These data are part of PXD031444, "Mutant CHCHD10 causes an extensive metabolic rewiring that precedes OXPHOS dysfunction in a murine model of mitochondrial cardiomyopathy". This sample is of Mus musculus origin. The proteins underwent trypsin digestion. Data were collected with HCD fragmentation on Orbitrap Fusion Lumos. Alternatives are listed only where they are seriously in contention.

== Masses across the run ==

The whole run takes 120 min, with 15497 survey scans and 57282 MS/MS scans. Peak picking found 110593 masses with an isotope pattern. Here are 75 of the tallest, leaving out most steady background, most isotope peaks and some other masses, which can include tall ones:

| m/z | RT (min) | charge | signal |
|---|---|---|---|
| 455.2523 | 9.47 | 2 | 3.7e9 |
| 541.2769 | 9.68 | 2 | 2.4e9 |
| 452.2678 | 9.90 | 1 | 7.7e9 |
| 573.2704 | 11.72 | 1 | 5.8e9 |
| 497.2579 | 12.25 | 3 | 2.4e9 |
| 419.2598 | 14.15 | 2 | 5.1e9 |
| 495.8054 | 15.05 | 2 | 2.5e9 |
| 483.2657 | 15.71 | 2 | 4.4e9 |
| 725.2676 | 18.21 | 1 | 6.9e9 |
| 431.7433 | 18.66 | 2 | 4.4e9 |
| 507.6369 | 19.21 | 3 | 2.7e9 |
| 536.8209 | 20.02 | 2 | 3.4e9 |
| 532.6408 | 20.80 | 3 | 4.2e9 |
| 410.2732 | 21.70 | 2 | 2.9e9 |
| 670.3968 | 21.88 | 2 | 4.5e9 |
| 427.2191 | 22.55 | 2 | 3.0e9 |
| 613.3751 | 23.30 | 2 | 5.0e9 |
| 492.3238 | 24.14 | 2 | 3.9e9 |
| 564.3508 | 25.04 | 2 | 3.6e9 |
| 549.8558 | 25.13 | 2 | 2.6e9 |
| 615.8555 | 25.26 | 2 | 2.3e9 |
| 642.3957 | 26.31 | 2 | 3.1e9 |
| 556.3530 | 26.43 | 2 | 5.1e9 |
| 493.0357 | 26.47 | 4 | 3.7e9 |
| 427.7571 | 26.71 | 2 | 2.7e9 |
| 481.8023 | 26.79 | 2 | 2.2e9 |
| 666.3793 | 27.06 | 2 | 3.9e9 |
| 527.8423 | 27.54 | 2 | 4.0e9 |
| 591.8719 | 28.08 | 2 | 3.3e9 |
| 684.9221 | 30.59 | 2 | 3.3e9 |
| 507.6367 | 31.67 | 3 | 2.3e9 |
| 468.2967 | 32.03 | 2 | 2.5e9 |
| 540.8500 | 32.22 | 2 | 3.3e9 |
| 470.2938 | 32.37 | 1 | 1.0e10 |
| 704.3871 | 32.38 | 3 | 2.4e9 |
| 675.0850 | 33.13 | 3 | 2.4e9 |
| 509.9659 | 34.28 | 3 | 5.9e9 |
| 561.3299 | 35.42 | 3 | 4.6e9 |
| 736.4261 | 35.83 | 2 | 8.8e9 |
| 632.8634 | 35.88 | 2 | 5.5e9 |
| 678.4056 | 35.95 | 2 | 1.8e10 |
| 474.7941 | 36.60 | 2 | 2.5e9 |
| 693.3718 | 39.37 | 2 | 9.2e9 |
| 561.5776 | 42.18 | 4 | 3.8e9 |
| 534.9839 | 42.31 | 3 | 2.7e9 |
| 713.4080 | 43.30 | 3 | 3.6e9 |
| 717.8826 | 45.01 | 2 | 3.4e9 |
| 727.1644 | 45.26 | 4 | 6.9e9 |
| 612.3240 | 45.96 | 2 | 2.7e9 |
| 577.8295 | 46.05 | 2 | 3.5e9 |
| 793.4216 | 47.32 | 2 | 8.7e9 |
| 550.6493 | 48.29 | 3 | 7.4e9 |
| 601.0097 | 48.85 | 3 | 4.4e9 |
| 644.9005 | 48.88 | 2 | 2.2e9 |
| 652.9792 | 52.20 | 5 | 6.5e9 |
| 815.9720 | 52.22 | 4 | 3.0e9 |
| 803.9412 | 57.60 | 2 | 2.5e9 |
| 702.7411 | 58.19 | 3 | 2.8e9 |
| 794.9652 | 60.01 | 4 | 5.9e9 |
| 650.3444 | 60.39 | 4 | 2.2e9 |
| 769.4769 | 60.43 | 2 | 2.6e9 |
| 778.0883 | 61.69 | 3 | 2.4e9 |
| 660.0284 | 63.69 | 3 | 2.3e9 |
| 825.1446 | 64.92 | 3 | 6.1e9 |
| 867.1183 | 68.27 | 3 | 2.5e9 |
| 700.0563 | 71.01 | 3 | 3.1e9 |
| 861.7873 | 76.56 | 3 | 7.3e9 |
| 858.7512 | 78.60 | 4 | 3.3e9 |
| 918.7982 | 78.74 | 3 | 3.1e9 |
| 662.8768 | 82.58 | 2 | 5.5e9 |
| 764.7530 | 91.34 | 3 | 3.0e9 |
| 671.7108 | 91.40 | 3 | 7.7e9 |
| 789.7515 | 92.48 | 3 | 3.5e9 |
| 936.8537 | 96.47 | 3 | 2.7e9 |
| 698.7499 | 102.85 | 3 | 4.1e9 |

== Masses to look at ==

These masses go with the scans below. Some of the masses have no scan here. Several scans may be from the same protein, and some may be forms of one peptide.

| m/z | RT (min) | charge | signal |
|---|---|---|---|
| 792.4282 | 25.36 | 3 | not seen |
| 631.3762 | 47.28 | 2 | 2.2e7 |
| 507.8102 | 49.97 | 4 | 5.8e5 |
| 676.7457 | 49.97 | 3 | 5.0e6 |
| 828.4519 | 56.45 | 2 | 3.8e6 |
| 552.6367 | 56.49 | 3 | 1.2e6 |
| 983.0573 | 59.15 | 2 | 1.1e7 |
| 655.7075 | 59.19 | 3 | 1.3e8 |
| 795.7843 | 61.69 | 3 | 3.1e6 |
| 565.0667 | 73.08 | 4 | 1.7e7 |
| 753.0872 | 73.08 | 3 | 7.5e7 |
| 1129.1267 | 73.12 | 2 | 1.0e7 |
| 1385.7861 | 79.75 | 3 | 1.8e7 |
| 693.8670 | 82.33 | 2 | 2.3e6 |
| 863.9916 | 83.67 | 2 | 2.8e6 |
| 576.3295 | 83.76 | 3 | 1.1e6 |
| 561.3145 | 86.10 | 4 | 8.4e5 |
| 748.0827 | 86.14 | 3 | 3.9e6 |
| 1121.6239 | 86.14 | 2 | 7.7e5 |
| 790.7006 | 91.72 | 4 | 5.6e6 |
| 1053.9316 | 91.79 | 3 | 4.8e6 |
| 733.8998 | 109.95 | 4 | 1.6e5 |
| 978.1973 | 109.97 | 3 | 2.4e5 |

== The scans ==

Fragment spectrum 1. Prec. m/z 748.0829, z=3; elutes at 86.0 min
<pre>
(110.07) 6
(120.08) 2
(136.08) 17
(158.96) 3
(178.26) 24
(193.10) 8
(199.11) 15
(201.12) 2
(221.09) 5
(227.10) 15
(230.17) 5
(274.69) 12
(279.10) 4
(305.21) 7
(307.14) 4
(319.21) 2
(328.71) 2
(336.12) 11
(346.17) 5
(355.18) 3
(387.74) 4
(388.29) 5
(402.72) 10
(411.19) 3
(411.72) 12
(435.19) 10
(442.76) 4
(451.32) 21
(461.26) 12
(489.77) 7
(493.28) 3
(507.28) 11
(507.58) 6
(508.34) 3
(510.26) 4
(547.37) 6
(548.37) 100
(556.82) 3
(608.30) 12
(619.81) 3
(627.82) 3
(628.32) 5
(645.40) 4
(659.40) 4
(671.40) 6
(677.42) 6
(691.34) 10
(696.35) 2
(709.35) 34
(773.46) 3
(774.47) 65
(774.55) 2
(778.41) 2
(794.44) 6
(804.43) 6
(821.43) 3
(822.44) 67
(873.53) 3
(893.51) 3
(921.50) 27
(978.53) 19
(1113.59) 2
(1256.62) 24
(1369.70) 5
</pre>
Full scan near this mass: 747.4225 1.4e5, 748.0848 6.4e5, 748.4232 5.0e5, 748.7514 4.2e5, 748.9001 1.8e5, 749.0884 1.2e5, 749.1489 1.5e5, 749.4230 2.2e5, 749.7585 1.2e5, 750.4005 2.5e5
ID: [TMTpro]-GMN[Deamidated]TLVGYDLVPEPK[TMTpro] (confidence 98%)
Source protein: Cytochrome c oxidase subunit 5A, mitochondrial (Cox5a, P12787)
Ions assigned:
  136.08 imm. Y
  193.10 internal GY-CO
  199.11 internal PE-CO
  221.09 internal GY
  227.10 internal PE
  274.69 y(2)^2+
  279.10 internal YD
  305.21 cleaved tag
  336.12 internal GYD
  387.74 y(4)^2+
  435.19 internal VGYD
  451.32 y(1)
  493.28 b(2)
  548.37 y(2)
  608.30 b(3)
  659.40 y(3)-H2O
  677.42 y(3)
  691.34 b(4)-H2O
  709.35 b(4)
  774.47 y(4)
  794.44 a(5)
  804.43 b(5)-H2O
  822.44 b(5)
  873.53 y(5)
  893.51 a(6)
  921.50 b(6)
  978.53 b(7)
  1256.62 b(9)
  1369.70 b(10)

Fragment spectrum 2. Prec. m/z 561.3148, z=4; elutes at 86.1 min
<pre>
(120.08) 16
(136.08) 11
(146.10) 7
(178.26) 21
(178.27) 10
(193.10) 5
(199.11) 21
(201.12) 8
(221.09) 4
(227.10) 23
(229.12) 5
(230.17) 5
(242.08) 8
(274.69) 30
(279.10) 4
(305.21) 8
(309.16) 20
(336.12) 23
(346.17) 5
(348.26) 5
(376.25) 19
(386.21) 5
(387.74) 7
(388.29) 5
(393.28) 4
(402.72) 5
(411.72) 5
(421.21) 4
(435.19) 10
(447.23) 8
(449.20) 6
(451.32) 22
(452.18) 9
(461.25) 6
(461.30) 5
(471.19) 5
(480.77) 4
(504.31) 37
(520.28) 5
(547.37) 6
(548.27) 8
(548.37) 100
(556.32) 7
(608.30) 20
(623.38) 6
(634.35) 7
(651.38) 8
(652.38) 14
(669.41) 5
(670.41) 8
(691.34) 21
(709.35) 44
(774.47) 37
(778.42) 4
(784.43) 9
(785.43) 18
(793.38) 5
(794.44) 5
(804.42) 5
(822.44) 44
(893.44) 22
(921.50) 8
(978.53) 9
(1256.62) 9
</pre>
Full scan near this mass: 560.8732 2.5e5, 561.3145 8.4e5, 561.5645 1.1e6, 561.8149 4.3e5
Same neutral mass as scan 1, in a different charge state and at about the same time. Recurring here: that scan's b(6), b(7), b(9), y(1), y(2), y(2)^2+, y(4) and y(4)^2+.
ID: [TMTpro]-GMN[Deamidated]TLVGYDLVPEPK[TMTpro] (confidence 95%)
Source protein: Cytochrome c oxidase subunit 5A, mitochondrial (Cox5a, P12787)
Ions assigned:
  136.08 imm. Y
  193.10 internal GY-CO
  199.11 internal PE-CO
  201.12 internal DL-CO
  221.09 internal GY
  227.10 internal PE
  229.12 internal DL
  274.69 y(2)^2+
  279.10 internal YD
  305.21 cleaved tag
  336.12 internal GYD
  387.74 y(4)^2+
  435.19 internal VGYD
  449.20 internal GYDL
  451.32 y(1)
  548.37 y(2)
  608.30 b(3)
  691.34 b(4)-H2O
  709.35 b(4)
  774.47 y(4)
  794.44 a(5)
  804.42 b(5)-H2O
  822.44 b(5)
  921.50 b(6)
  978.53 b(7)
  1256.62 b(9)

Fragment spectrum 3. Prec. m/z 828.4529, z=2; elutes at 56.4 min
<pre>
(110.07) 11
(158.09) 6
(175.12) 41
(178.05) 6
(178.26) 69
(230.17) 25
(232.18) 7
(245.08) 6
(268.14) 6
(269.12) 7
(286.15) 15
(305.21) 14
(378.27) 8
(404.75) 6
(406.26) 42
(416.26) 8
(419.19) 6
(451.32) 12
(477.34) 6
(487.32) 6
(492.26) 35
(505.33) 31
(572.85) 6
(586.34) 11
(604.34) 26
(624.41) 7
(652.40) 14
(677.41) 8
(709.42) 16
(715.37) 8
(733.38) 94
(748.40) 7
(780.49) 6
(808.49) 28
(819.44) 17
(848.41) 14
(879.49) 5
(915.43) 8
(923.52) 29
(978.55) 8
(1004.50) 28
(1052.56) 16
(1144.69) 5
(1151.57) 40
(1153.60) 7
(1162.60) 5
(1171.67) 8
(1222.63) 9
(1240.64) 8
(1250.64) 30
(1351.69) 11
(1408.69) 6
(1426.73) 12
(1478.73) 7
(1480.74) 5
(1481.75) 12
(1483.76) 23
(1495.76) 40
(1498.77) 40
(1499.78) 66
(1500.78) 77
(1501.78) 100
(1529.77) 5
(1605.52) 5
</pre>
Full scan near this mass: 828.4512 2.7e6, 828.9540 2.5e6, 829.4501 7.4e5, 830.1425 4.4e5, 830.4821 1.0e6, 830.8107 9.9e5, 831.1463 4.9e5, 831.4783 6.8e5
ID: [TMTpro]-TVFGVDETSLQR (confidence 99%)
Source protein: Interferon-inducible GTPase 1 (Iigp1, Q9QZ85)
Ions assigned:
  158.09 y(1)-NH3
  175.12 y(1)
  245.08 internal DE
  286.15 y(2)-NH3
  305.21 cleaved tag
  378.27 a(1)
  406.26 b(1)
  416.26 y(3)
  419.19 internal FGVD
  477.34 a(2)
  487.32 b(2)-H2O
  505.33 b(2)
  604.34 y(5)
  624.41 a(3)
  652.40 b(3)
  709.42 b(4)
  715.37 y(6)-H2O
  733.38 y(6)
  808.49 b(5)
  819.44 prec-H2O^2+
  848.41 y(7)
  923.52 b(6)
  1004.50 y(9)
  1052.56 b(7)
  1151.57 y(10)
  1153.60 b(8)
  1222.63 b(9)-H2O
  1240.64 b(9)
  1250.64 y(11)

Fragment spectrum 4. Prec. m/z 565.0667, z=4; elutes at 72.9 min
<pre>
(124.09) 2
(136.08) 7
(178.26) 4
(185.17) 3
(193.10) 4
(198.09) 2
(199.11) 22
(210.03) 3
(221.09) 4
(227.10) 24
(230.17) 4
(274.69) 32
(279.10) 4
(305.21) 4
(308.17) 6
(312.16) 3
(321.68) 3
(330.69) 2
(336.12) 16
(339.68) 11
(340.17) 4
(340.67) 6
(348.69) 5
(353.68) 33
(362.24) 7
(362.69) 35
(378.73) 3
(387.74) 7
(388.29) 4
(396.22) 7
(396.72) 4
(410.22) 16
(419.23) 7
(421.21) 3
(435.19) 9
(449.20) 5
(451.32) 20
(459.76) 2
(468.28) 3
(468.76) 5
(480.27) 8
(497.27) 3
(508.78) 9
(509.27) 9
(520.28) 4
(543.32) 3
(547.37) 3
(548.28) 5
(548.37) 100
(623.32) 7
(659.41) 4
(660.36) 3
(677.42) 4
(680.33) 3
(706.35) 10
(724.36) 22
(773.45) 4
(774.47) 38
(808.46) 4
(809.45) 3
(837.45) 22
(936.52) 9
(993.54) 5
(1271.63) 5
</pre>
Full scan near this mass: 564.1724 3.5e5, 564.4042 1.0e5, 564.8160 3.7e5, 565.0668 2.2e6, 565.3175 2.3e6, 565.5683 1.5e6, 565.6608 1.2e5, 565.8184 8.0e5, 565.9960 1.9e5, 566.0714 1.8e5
Compared with scan 2, the neutral mass is about 15.01 Da heavier. Shared peaks include scan 2's y(1), y(2), y(2)^2+, y(4) and y(4)^2+. Moved by the same mass: that scan's b(3) to 623.32, b(4) to 724.36, b(5) to 837.45, b(6) to 936.52, b(7) to 993.54.
ID: [TMTpro]-GM[Oxidation]NTLVGYDLVPEPK[TMTpro] (confidence 99%)
Source protein: Cytochrome c oxidase subunit 5A, mitochondrial (Cox5a, P12787)
Ions assigned:
  136.08 imm. Y
  193.10 internal GY-CO
  199.11 internal PE-CO
  221.09 internal GY
  227.10 internal PE
  274.69 y(2)^2+
  279.10 internal YD
  305.21 cleaved tag
  336.12 internal GYD
  362.24 b(1)
  378.73 y(4)-H2O^2+
  387.74 y(4)^2+
  435.19 internal VGYD
  449.20 internal GYDL
  451.32 y(1)
  509.27 b(2)
  548.37 y(2)
  623.32 b(3)
  659.41 y(3)-H2O
  660.36 b(4)-CH4SO
  677.42 y(3)
  706.35 b(4)-H2O
  724.36 b(4)
  773.45 b(5)-CH4SO
  774.47 y(4)
  809.45 y(12)-NH3^2+
  837.45 b(5)
  936.52 b(6)
  993.54 b(7)
  1271.63 b(9)

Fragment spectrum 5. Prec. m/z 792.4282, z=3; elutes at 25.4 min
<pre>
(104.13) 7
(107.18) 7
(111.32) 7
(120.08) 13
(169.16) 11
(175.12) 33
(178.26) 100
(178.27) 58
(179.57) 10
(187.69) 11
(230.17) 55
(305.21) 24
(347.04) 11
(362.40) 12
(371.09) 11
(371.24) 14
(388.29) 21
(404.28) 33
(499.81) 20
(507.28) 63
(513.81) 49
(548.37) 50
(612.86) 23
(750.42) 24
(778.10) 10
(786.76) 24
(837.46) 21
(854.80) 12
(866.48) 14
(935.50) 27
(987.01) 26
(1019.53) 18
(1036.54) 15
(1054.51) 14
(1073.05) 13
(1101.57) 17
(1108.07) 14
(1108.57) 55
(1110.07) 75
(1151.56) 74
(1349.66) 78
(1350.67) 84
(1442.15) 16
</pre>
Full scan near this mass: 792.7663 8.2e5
ID: [TMTpro]-SDSK[TMTpro]PTPGC[Carbamidomethyl]SGPGPAPVR (confidence 90%)
Source protein: tRNA-splicing endonuclease subunit SEN15 (Tsen15, G3X8S8)
Ions assigned:
  175.12 y(1)
  305.21 cleaved tag
  371.24 y(3)
  507.28 b(2)
  513.81 b(4)^2+
  612.86 b(6)^2+
  750.42 y(8)
  786.76 prec-NH3^3+
  837.46 y(9)
  1054.51 y(11)
  1151.56 y(12)
  1349.66 y(14)
  1350.67 y(14) M+1

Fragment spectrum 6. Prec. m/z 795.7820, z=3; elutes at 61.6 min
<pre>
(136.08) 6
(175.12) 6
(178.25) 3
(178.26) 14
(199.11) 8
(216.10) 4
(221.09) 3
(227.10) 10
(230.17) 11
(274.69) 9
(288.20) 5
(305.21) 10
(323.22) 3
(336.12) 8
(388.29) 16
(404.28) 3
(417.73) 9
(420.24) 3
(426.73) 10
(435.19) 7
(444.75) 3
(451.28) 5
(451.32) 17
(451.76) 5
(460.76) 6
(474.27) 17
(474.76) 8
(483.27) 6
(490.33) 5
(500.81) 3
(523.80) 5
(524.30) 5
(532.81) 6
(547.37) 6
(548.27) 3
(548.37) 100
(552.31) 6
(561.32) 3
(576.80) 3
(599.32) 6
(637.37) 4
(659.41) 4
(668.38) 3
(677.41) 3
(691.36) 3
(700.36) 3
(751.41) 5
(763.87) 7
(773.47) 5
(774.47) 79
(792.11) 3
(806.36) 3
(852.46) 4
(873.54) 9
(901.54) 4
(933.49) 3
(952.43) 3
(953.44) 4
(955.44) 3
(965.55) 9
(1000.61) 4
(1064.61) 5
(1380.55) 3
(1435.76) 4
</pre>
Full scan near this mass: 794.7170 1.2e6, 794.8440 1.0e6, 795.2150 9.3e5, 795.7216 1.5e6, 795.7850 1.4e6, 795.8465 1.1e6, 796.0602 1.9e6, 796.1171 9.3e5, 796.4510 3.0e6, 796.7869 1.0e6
Relative to scan 4, the neutral mass is about 128.09 Da heavier. Shared peaks include scan 4's y(1), y(2), y(2)^2+, y(3) and y(4). Moved by the same mass: scan 4's b(1) to 490.33 (b(2) here), b(2) to 637.37 (b(3) here), b(3) to 751.41 (b(4) here), b(4) to 852.46 (b(5) here), b(5) to 965.55 (b(6) here).
ID: K[TMTpro]GM[Oxidation]NTLVGYDLVPEPK[TMTpro] (confidence 90%); alternatively [TMTpro]-KGM[Oxidation]NTLVGYDLVPEPK[TMTpro] (confidence 10%)
Source protein: Cytochrome c oxidase subunit 5A, mitochondrial (Cox5a, P12787)
Ions assigned (best match):
  136.08 imm. Y
  199.11 internal PE-CO
  216.10 internal NT
  221.09 internal GY
  227.10 internal PE
  274.69 y(2)^2+
  305.21 cleaved tag
  336.12 internal GYD
  417.73 b(5)-H2O^2+
  426.73 b(5)^2+
  435.19 internal VGYD
  451.32 y(1)
  474.27 b(6)-H2O^2+
  474.76 b(6)-NH3^2+
  483.27 b(6)^2+
  490.33 b(2)
  523.80 b(7)-H2O^2+
  524.30 b(7)-NH3^2+
  532.81 b(7)^2+
  548.37 y(2)
  552.31 b(8)-H2O^2+
  561.32 b(8)^2+
  637.37 b(3)
  659.41 y(3)-H2O
  677.41 y(3)
  691.36 b(10)-H2O^2+
  700.36 b(10)^2+
  751.41 b(4)
  774.47 y(4)
  852.46 b(5)
  873.54 y(5)
  901.54 b(6)-CH4SO
  965.55 b(6)
  1000.61 b(7)-CH4SO
  1064.61 b(7)

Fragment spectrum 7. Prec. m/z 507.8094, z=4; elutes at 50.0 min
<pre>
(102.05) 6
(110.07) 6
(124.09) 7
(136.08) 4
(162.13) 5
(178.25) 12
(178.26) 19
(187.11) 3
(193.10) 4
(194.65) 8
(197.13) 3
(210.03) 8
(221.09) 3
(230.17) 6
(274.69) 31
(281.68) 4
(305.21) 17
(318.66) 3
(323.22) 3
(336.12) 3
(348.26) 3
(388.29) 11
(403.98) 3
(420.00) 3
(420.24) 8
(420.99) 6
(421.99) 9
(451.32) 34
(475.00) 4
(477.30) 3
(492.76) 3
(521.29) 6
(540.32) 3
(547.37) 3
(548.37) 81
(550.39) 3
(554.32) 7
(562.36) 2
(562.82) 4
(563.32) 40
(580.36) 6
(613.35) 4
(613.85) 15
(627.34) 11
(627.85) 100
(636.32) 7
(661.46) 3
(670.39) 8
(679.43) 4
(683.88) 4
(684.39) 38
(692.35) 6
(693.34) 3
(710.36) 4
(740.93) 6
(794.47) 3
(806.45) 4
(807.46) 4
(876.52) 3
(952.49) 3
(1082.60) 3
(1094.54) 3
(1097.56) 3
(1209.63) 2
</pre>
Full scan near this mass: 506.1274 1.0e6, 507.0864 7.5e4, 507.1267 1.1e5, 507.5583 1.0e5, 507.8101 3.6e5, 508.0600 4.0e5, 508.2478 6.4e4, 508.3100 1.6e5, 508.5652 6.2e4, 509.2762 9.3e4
ID: [TMTpro]-DTDGK[TMTpro]ELLPK[TMTpro] (confidence 99%)
Source protein: 6-phosphogluconate dehydrogenase, decarboxylating (Pgd, Q9DCD0)
Ions assigned:
  102.05 imm. E
  274.69 y(2)^2+
  305.21 cleaved tag
  420.24 b(1)
  451.32 y(1)
  521.29 b(2)
  548.37 y(2)
  554.32 b(5)-H2O^2+
  562.36 internal K[TMTpro]E
  563.32 b(5)^2+
  627.85 b(6)^2+
  636.32 b(3)
  661.46 y(3)
  684.39 b(7)^2+
  693.34 b(4)
  740.93 b(8)^2+

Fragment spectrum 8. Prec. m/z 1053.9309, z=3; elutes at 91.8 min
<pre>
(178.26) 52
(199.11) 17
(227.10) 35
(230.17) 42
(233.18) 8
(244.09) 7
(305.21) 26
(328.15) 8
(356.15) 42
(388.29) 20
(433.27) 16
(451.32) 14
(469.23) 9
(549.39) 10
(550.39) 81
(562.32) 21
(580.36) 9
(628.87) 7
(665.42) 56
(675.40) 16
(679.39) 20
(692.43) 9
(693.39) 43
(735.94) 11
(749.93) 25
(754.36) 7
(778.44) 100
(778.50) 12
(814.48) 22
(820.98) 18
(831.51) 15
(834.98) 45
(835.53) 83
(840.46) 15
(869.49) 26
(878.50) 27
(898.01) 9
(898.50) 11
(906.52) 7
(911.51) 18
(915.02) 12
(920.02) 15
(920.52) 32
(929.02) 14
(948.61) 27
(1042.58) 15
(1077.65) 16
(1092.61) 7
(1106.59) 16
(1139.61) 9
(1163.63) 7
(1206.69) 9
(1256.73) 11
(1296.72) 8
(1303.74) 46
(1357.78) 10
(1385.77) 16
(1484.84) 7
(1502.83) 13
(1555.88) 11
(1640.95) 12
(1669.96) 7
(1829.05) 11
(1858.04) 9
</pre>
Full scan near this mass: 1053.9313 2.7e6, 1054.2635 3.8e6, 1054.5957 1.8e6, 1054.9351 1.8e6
ID: [TMTpro]-QELRPTLNELGISTPEELGLDK[TMTpro]V (confidence 99%)
Source protein: Cytochrome c oxidase subunit 5A, mitochondrial (Cox5a, P12787)
Ions assigned:
  199.11 internal PT
  227.10 internal PE
  244.09 internal NE
  305.21 cleaved tag
  328.15 internal TPE
  356.15 internal PEE
  433.27 b(1)
  469.23 internal PEEL
  550.39 y(2)
  562.32 b(2)
  628.87 b(8)^2+
  665.42 y(3)
  675.40 b(3)
  693.39 b(9)^2+
  749.93 b(10)^2+
  778.44 b(11)^2+
  778.50 y(4)
  814.48 b(4)-NH3
  831.51 b(4)
  834.98 b(12)^2+
  835.53 y(5)
  869.49 b(13)-H2O^2+
  878.50 b(13)^2+
  920.02 b(14)-H2O^2+
  920.52 b(14)-NH3^2+
  929.02 b(14)^2+
  948.61 y(6)
  1077.65 y(7)
  1106.59 b(17)^2+
  1206.69 y(8)
  1256.73 b(8)
  1303.74 y(9)
  1357.78 a(9)
  1385.77 b(9)
  1555.88 b(11)

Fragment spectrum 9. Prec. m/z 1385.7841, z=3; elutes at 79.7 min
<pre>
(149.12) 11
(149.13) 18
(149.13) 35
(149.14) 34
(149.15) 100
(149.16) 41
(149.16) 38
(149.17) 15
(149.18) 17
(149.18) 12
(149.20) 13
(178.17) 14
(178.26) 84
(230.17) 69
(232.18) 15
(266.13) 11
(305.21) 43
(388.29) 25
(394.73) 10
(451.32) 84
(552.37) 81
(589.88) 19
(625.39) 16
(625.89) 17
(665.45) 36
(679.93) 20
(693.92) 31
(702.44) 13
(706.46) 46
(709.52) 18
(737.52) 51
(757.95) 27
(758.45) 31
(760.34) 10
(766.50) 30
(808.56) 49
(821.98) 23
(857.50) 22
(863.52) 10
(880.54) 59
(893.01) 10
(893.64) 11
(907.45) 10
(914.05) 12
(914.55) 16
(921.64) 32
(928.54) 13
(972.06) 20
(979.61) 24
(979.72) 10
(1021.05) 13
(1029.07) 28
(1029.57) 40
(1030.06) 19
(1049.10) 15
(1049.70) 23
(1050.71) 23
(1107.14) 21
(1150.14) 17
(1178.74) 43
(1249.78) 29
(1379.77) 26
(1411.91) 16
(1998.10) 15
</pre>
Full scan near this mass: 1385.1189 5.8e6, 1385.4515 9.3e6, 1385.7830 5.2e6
ID: [TMTpro]-K[TMTpro]ALQEAHQQTLDDLQAEEDK[TMTpro]VNSLSK[TMTpro] (confidence 90%)
Source protein: Myosin-3 (Myh3, P13541)
Ions assigned:
  305.21 cleaved tag
  451.32 y(1)
  589.88 b(5)^2+
  625.39 b(6)^2+
  625.89 b(6)^2+ M+1
  693.92 b(7)^2+
  709.52 a(1)
  737.52 b(1)
  757.95 b(8)^2+
  758.45 b(8)^2+ M+1
  808.56 b(2)
  821.98 b(9)^2+
  893.64 a(3)
  921.64 b(3)
  1049.70 b(4)
  1050.71 b(4) M+1
  1178.74 b(5)
  1249.78 b(6)
  1379.77 prec-H2O^3+

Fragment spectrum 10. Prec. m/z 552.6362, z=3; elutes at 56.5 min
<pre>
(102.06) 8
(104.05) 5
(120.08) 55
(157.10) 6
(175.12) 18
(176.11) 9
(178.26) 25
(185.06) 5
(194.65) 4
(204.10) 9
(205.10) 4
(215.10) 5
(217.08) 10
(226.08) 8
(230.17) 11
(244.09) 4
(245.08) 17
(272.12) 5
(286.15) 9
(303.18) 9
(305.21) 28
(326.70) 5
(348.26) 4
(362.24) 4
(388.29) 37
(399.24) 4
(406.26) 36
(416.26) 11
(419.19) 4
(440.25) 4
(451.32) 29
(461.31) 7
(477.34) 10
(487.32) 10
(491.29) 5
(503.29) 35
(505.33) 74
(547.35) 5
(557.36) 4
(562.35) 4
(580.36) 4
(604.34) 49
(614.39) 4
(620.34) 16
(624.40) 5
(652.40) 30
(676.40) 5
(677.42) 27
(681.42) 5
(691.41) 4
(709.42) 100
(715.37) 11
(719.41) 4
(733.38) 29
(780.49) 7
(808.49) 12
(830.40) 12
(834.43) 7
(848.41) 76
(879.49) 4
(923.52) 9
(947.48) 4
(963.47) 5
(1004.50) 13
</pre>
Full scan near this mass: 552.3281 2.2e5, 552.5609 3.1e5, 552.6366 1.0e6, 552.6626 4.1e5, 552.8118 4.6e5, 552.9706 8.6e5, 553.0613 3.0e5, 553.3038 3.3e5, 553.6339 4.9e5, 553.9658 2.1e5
Same neutral mass as scan 3, at another charge and at about the same time. The peaks in common include that scan's b(5), b(6), y(1), y(3), y(5), y(6), y(7) and y(9).
ID: [TMTpro]-TVFGVDETSLQR (confidence 99%)
Source protein: Interferon-inducible GTPase 1 (Iigp1, Q9QZ85)
Ions assigned:
  102.06 imm. E
  120.08 imm. F
  157.10 internal GV
  175.12 y(1)
  205.10 internal FG
  215.10 internal VD
  217.08 internal DE-CO
  245.08 internal DE
  272.12 internal GVD
  286.15 y(2)-NH3
  303.18 y(2)
  305.21 cleaved tag
  399.24 y(3)-NH3
  406.26 b(1)
  416.26 y(3)
  419.19 internal FGVD
  477.34 a(2)
  487.32 b(2)-H2O
  503.29 y(4)
  505.33 b(2)
  604.34 y(5)
  624.40 a(3)
  652.40 b(3)
  691.41 b(4)-H2O
  709.42 b(4)
  715.37 y(6)-H2O
  733.38 y(6)
  780.49 a(5)
  808.49 b(5)
  830.40 y(7)-H2O
  848.41 y(7)
  923.52 b(6)
  947.48 y(8)
  1004.50 y(9)

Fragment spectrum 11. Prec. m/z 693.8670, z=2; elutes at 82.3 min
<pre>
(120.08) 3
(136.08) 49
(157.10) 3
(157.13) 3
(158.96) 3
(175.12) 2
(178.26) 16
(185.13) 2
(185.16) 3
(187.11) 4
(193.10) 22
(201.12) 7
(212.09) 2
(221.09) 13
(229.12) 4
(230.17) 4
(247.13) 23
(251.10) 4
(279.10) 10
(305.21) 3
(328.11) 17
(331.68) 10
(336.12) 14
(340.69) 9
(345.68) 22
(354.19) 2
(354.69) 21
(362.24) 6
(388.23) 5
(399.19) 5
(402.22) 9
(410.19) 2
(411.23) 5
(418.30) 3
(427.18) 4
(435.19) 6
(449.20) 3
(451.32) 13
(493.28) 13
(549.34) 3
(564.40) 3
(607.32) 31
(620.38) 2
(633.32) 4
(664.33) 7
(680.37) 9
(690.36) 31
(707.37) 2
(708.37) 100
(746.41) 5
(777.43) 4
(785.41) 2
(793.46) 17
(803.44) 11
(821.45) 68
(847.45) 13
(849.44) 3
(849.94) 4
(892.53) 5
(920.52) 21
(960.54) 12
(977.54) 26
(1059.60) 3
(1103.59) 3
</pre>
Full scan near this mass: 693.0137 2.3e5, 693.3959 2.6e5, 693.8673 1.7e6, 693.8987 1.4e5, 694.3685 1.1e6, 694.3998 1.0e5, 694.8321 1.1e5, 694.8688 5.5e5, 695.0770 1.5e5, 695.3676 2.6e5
ID: [TMTpro]-GMNTLVGYDL (confidence 99%)
Source protein: Cytochrome c oxidase subunit 5A, mitochondrial (Cox5a, P12787)
Ions assigned:
  136.08 imm. Y
  157.10 internal VG
  193.10 internal GY-CO
  221.09 internal GY
  229.12 y(2)-H2O
  247.13 y(2)
  251.10 internal YD-CO
  279.10 internal YD
  305.21 cleaved tag
  336.12 internal GYD
  362.24 b(1)
  410.19 y(3)
  435.19 internal VGYD
  449.20 y(4)-H2O
  493.28 b(2)
  607.32 b(3)
  680.37 a(4)
  690.36 b(4)-H2O
  708.37 b(4)
  793.46 a(5)
  803.44 b(5)-H2O
  821.45 b(5)
  892.53 a(6)
  920.52 b(6)
  977.54 b(7)

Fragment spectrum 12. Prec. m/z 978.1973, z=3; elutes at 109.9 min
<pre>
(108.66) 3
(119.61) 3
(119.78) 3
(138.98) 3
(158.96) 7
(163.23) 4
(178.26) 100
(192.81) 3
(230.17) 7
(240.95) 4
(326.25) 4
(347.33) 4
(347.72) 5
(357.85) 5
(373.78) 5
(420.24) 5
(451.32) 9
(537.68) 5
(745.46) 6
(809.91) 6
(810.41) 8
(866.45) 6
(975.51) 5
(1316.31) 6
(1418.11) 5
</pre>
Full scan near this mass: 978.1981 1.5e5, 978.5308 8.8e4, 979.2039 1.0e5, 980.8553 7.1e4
ID: [TMTpro]-DAFERNPELQNLLLDDFFK[TMTpro] (confidence 90%)
Source protein: 6-phosphogluconate dehydrogenase, decarboxylating (Pgd, Q9DCD0)
Ions assigned:
  420.24 b(1)
  451.32 y(1)
  745.46 y(3)
  809.91 b(11)^2+
  810.41 b(11)^2+ M+1
  866.45 b(12)^2+
  975.51 y(5)

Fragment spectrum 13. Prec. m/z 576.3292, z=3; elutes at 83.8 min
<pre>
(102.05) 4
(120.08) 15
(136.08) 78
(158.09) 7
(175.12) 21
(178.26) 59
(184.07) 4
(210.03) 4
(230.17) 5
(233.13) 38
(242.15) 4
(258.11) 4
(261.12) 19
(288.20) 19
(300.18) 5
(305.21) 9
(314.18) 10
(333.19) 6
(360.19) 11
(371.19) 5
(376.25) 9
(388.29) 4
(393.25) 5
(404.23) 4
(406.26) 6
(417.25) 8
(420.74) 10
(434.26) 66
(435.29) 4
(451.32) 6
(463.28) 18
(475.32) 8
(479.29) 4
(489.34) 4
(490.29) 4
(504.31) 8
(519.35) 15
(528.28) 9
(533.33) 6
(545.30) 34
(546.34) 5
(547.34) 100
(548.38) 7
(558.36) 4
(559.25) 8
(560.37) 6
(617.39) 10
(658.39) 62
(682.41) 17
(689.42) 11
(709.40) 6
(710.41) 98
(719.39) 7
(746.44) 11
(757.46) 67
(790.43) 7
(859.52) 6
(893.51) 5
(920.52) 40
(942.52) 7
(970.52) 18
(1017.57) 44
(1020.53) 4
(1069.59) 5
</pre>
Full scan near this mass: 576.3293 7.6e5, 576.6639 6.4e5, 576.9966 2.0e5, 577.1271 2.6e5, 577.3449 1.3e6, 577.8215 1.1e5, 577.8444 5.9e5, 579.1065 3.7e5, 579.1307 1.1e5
ID: [TMTpro]-EIYPYVIQELR (confidence 99%)
Source protein: Cytochrome c oxidase subunit 5A, mitochondrial (Cox5a, P12787)
Ions assigned:
  102.05 imm. E
  136.08 imm. Y
  158.09 y(1)-NH3
  175.12 y(1)
  233.13 internal YP-CO
  242.15 internal IQ
  258.11 internal QE
  261.12 internal YP
  288.20 y(2)
  305.21 cleaved tag
  360.19 internal PYV
  371.19 internal IQE
  406.26 a(1)
  417.25 y(3)
  434.26 b(1)
  519.35 a(2)
  528.28 y(4)-NH3
  545.30 y(4)
  547.34 b(2)
  658.39 y(5)
  682.41 a(3)
  710.41 b(3)
  757.46 y(6)
  920.52 y(7)
  942.52 a(5)
  970.52 b(5)
  1017.57 y(8)
  1069.59 b(6)

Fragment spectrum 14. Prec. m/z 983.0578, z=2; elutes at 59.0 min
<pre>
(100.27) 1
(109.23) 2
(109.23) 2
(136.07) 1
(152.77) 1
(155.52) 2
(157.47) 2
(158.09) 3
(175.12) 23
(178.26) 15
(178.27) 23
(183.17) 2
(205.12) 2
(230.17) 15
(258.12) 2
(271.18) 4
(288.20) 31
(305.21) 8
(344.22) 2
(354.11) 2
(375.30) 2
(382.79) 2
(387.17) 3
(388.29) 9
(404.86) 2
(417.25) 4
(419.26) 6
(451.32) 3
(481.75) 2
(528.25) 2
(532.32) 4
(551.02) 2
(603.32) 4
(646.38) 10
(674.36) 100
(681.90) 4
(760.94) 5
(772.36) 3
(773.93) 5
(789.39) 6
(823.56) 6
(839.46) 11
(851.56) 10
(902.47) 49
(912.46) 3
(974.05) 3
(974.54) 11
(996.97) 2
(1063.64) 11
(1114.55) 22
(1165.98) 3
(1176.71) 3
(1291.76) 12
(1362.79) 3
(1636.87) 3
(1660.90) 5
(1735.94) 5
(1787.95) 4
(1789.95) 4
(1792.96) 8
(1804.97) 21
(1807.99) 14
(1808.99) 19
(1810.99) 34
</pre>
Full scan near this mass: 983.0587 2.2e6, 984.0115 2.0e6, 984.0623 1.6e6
ID: [TMTpro]-NK[TMTpro]PDIDAWELR (confidence 99%)
Source protein: Cytochrome c oxidase subunit 5A, mitochondrial (Cox5a, P12787)
Ions assigned:
  158.09 y(1)-NH3
  175.12 y(1)
  258.12 internal AW
  271.18 y(2)-NH3
  288.20 y(2)
  305.21 cleaved tag
  387.17 internal AWE
  417.25 y(3)
  419.26 b(1)
  603.32 y(4)
  646.38 b(6)^2+
  674.36 y(5)
  681.90 b(7)^2+
  772.36 y(6)-NH3
  773.93 y(10)^2+
  789.39 y(6)
  823.56 a(2)
  839.46 b(9)^2+
  851.56 b(2)
  902.47 y(7)
  974.05 prec-H2O^2+
  974.54 prec-NH3^2+
  1063.64 b(4)
  1114.55 y(9)
  1291.76 b(6)
  1362.79 b(7)

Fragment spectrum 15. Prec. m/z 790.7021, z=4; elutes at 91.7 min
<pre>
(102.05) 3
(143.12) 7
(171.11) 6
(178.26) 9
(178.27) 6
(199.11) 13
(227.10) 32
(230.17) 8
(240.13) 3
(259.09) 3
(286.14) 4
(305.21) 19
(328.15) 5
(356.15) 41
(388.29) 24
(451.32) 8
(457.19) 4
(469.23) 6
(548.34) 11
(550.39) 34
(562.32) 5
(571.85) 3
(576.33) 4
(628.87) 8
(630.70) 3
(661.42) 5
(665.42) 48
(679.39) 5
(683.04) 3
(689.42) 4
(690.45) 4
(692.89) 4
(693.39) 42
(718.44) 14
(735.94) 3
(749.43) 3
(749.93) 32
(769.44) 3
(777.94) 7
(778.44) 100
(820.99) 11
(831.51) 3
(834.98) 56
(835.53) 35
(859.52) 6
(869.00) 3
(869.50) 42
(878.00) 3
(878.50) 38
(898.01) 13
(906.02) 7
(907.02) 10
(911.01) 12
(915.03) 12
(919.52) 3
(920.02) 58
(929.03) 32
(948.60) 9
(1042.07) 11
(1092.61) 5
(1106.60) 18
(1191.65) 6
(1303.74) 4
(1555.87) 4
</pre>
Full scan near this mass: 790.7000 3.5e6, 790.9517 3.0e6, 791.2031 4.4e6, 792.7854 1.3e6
Same neutral mass as scan 8, at another charge and at about the same time. The peaks in common include scan 8's b(13)^2+, b(14)^2+, b(17)^2+, y(2), y(3), y(5), y(6) and y(9).
ID: [TMTpro]-QELRPTLNELGISTPEELGLDK[TMTpro]V (confidence 99%)
Source protein: Cytochrome c oxidase subunit 5A, mitochondrial (Cox5a, P12787)
Ions assigned:
  102.05 imm. E
  143.12 internal LG-CO
  171.11 internal LG
  199.11 internal PT
  227.10 internal PE
  259.09 internal EE
  286.14 internal STP
  305.21 cleaved tag
  328.15 internal TPE
  356.15 internal PEE
  457.19 internal TPEE
  469.23 internal PEEL
  548.34 internal DK[TMTpro]
  550.39 y(2)
  562.32 b(2)
  571.85 b(7)^2+
  628.87 b(8)^2+
  661.42 internal LDK[TMTpro]
  665.42 y(3)
  693.39 b(9)^2+
  718.44 internal GLDK[TMTpro]
  749.93 b(10)^2+
  769.44 b(11)-H2O^2+
  778.44 b(11)^2+
  834.98 b(12)^2+
  835.53 y(5)
  869.50 b(13)-H2O^2+
  878.50 b(13)^2+
  920.02 b(14)-H2O^2+
  929.03 b(14)^2+
  948.60 y(6)
  1042.07 b(16)^2+
  1106.60 b(17)^2+
  1191.65 b(19)^2+
  1303.74 y(9)
  1555.87 b(11)

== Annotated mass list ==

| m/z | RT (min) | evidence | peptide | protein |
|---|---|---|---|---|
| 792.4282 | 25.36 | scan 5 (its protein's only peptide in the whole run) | [TMTpro]-SDSK[TMTpro]PTPGC[Carbamidomethyl]SGPGPAPVR | Tsen15 (rests on one peptide) |
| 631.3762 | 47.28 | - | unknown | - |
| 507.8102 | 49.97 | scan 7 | [TMTpro]-DTDGK[TMTpro]ELLPK[TMTpro] | Pgd |
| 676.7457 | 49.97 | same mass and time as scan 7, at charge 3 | [TMTpro]-DTDGK[TMTpro]ELLPK[TMTpro] | Pgd |
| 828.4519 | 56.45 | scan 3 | [TMTpro]-TVFGVDETSLQR | Iigp1 |
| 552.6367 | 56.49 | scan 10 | [TMTpro]-TVFGVDETSLQR | Iigp1 |
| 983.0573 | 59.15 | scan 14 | [TMTpro]-NK[TMTpro]PDIDAWELR | Cox5a |
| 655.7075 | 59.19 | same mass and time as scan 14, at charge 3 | [TMTpro]-NK[TMTpro]PDIDAWELR | Cox5a |
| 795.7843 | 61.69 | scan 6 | K[TMTpro]GM[Oxidation]NTLVGYDLVPEPK[TMTpro] (site uncertain) | Cox5a |
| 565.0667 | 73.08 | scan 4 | [TMTpro]-GM[Oxidation]NTLVGYDLVPEPK[TMTpro] | Cox5a |
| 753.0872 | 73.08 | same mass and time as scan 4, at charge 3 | [TMTpro]-GM[Oxidation]NTLVGYDLVPEPK[TMTpro] | Cox5a |
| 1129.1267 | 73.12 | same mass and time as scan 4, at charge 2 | [TMTpro]-GM[Oxidation]NTLVGYDLVPEPK[TMTpro] | Cox5a |
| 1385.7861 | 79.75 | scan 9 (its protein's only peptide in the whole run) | [TMTpro]-K[TMTpro]ALQEAHQQTLDDLQAEEDK[TMTpro]VNSLSK[TMTpro] | Myh3 (rests on one peptide) |
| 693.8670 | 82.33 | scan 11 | [TMTpro]-GMNTLVGYDL | Cox5a |
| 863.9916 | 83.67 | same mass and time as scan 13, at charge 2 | [TMTpro]-EIYPYVIQELR | Cox5a |
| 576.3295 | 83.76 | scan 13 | [TMTpro]-EIYPYVIQELR | Cox5a |
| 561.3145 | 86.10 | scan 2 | [TMTpro]-GMN[Deamidated]TLVGYDLVPEPK[TMTpro] | Cox5a |
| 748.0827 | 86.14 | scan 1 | [TMTpro]-GMN[Deamidated]TLVGYDLVPEPK[TMTpro] | Cox5a |
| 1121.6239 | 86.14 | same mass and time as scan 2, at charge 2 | [TMTpro]-GMN[Deamidated]TLVGYDLVPEPK[TMTpro] | Cox5a |
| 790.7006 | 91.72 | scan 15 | [TMTpro]-QELRPTLNELGISTPEELGLDK[TMTpro]V | Cox5a |
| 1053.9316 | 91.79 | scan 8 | [TMTpro]-QELRPTLNELGISTPEELGLDK[TMTpro]V | Cox5a |
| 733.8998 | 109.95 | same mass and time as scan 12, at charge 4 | [TMTpro]-DAFERNPELQNLLLDDFFK[TMTpro] | Pgd |
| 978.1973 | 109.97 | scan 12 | [TMTpro]-DAFERNPELQNLLLDDFFK[TMTpro] | Pgd |

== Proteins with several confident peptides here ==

- Scans 1, 2, 4, 6, 8, 11, 13, 14 and 15: 6 peptides of Cytochrome c oxidase subunit 5A, mitochondrial (Cox5a, P12787). These scans cover residues 57-83 and 117-146 of its 146 residues.
- Scans 7 and 12: 2 peptides of 6-phosphogluconate dehydrogenase, decarboxylating (Pgd, Q9DCD0). These scans cover residues 244-253 and 378-396 of its 483 residues.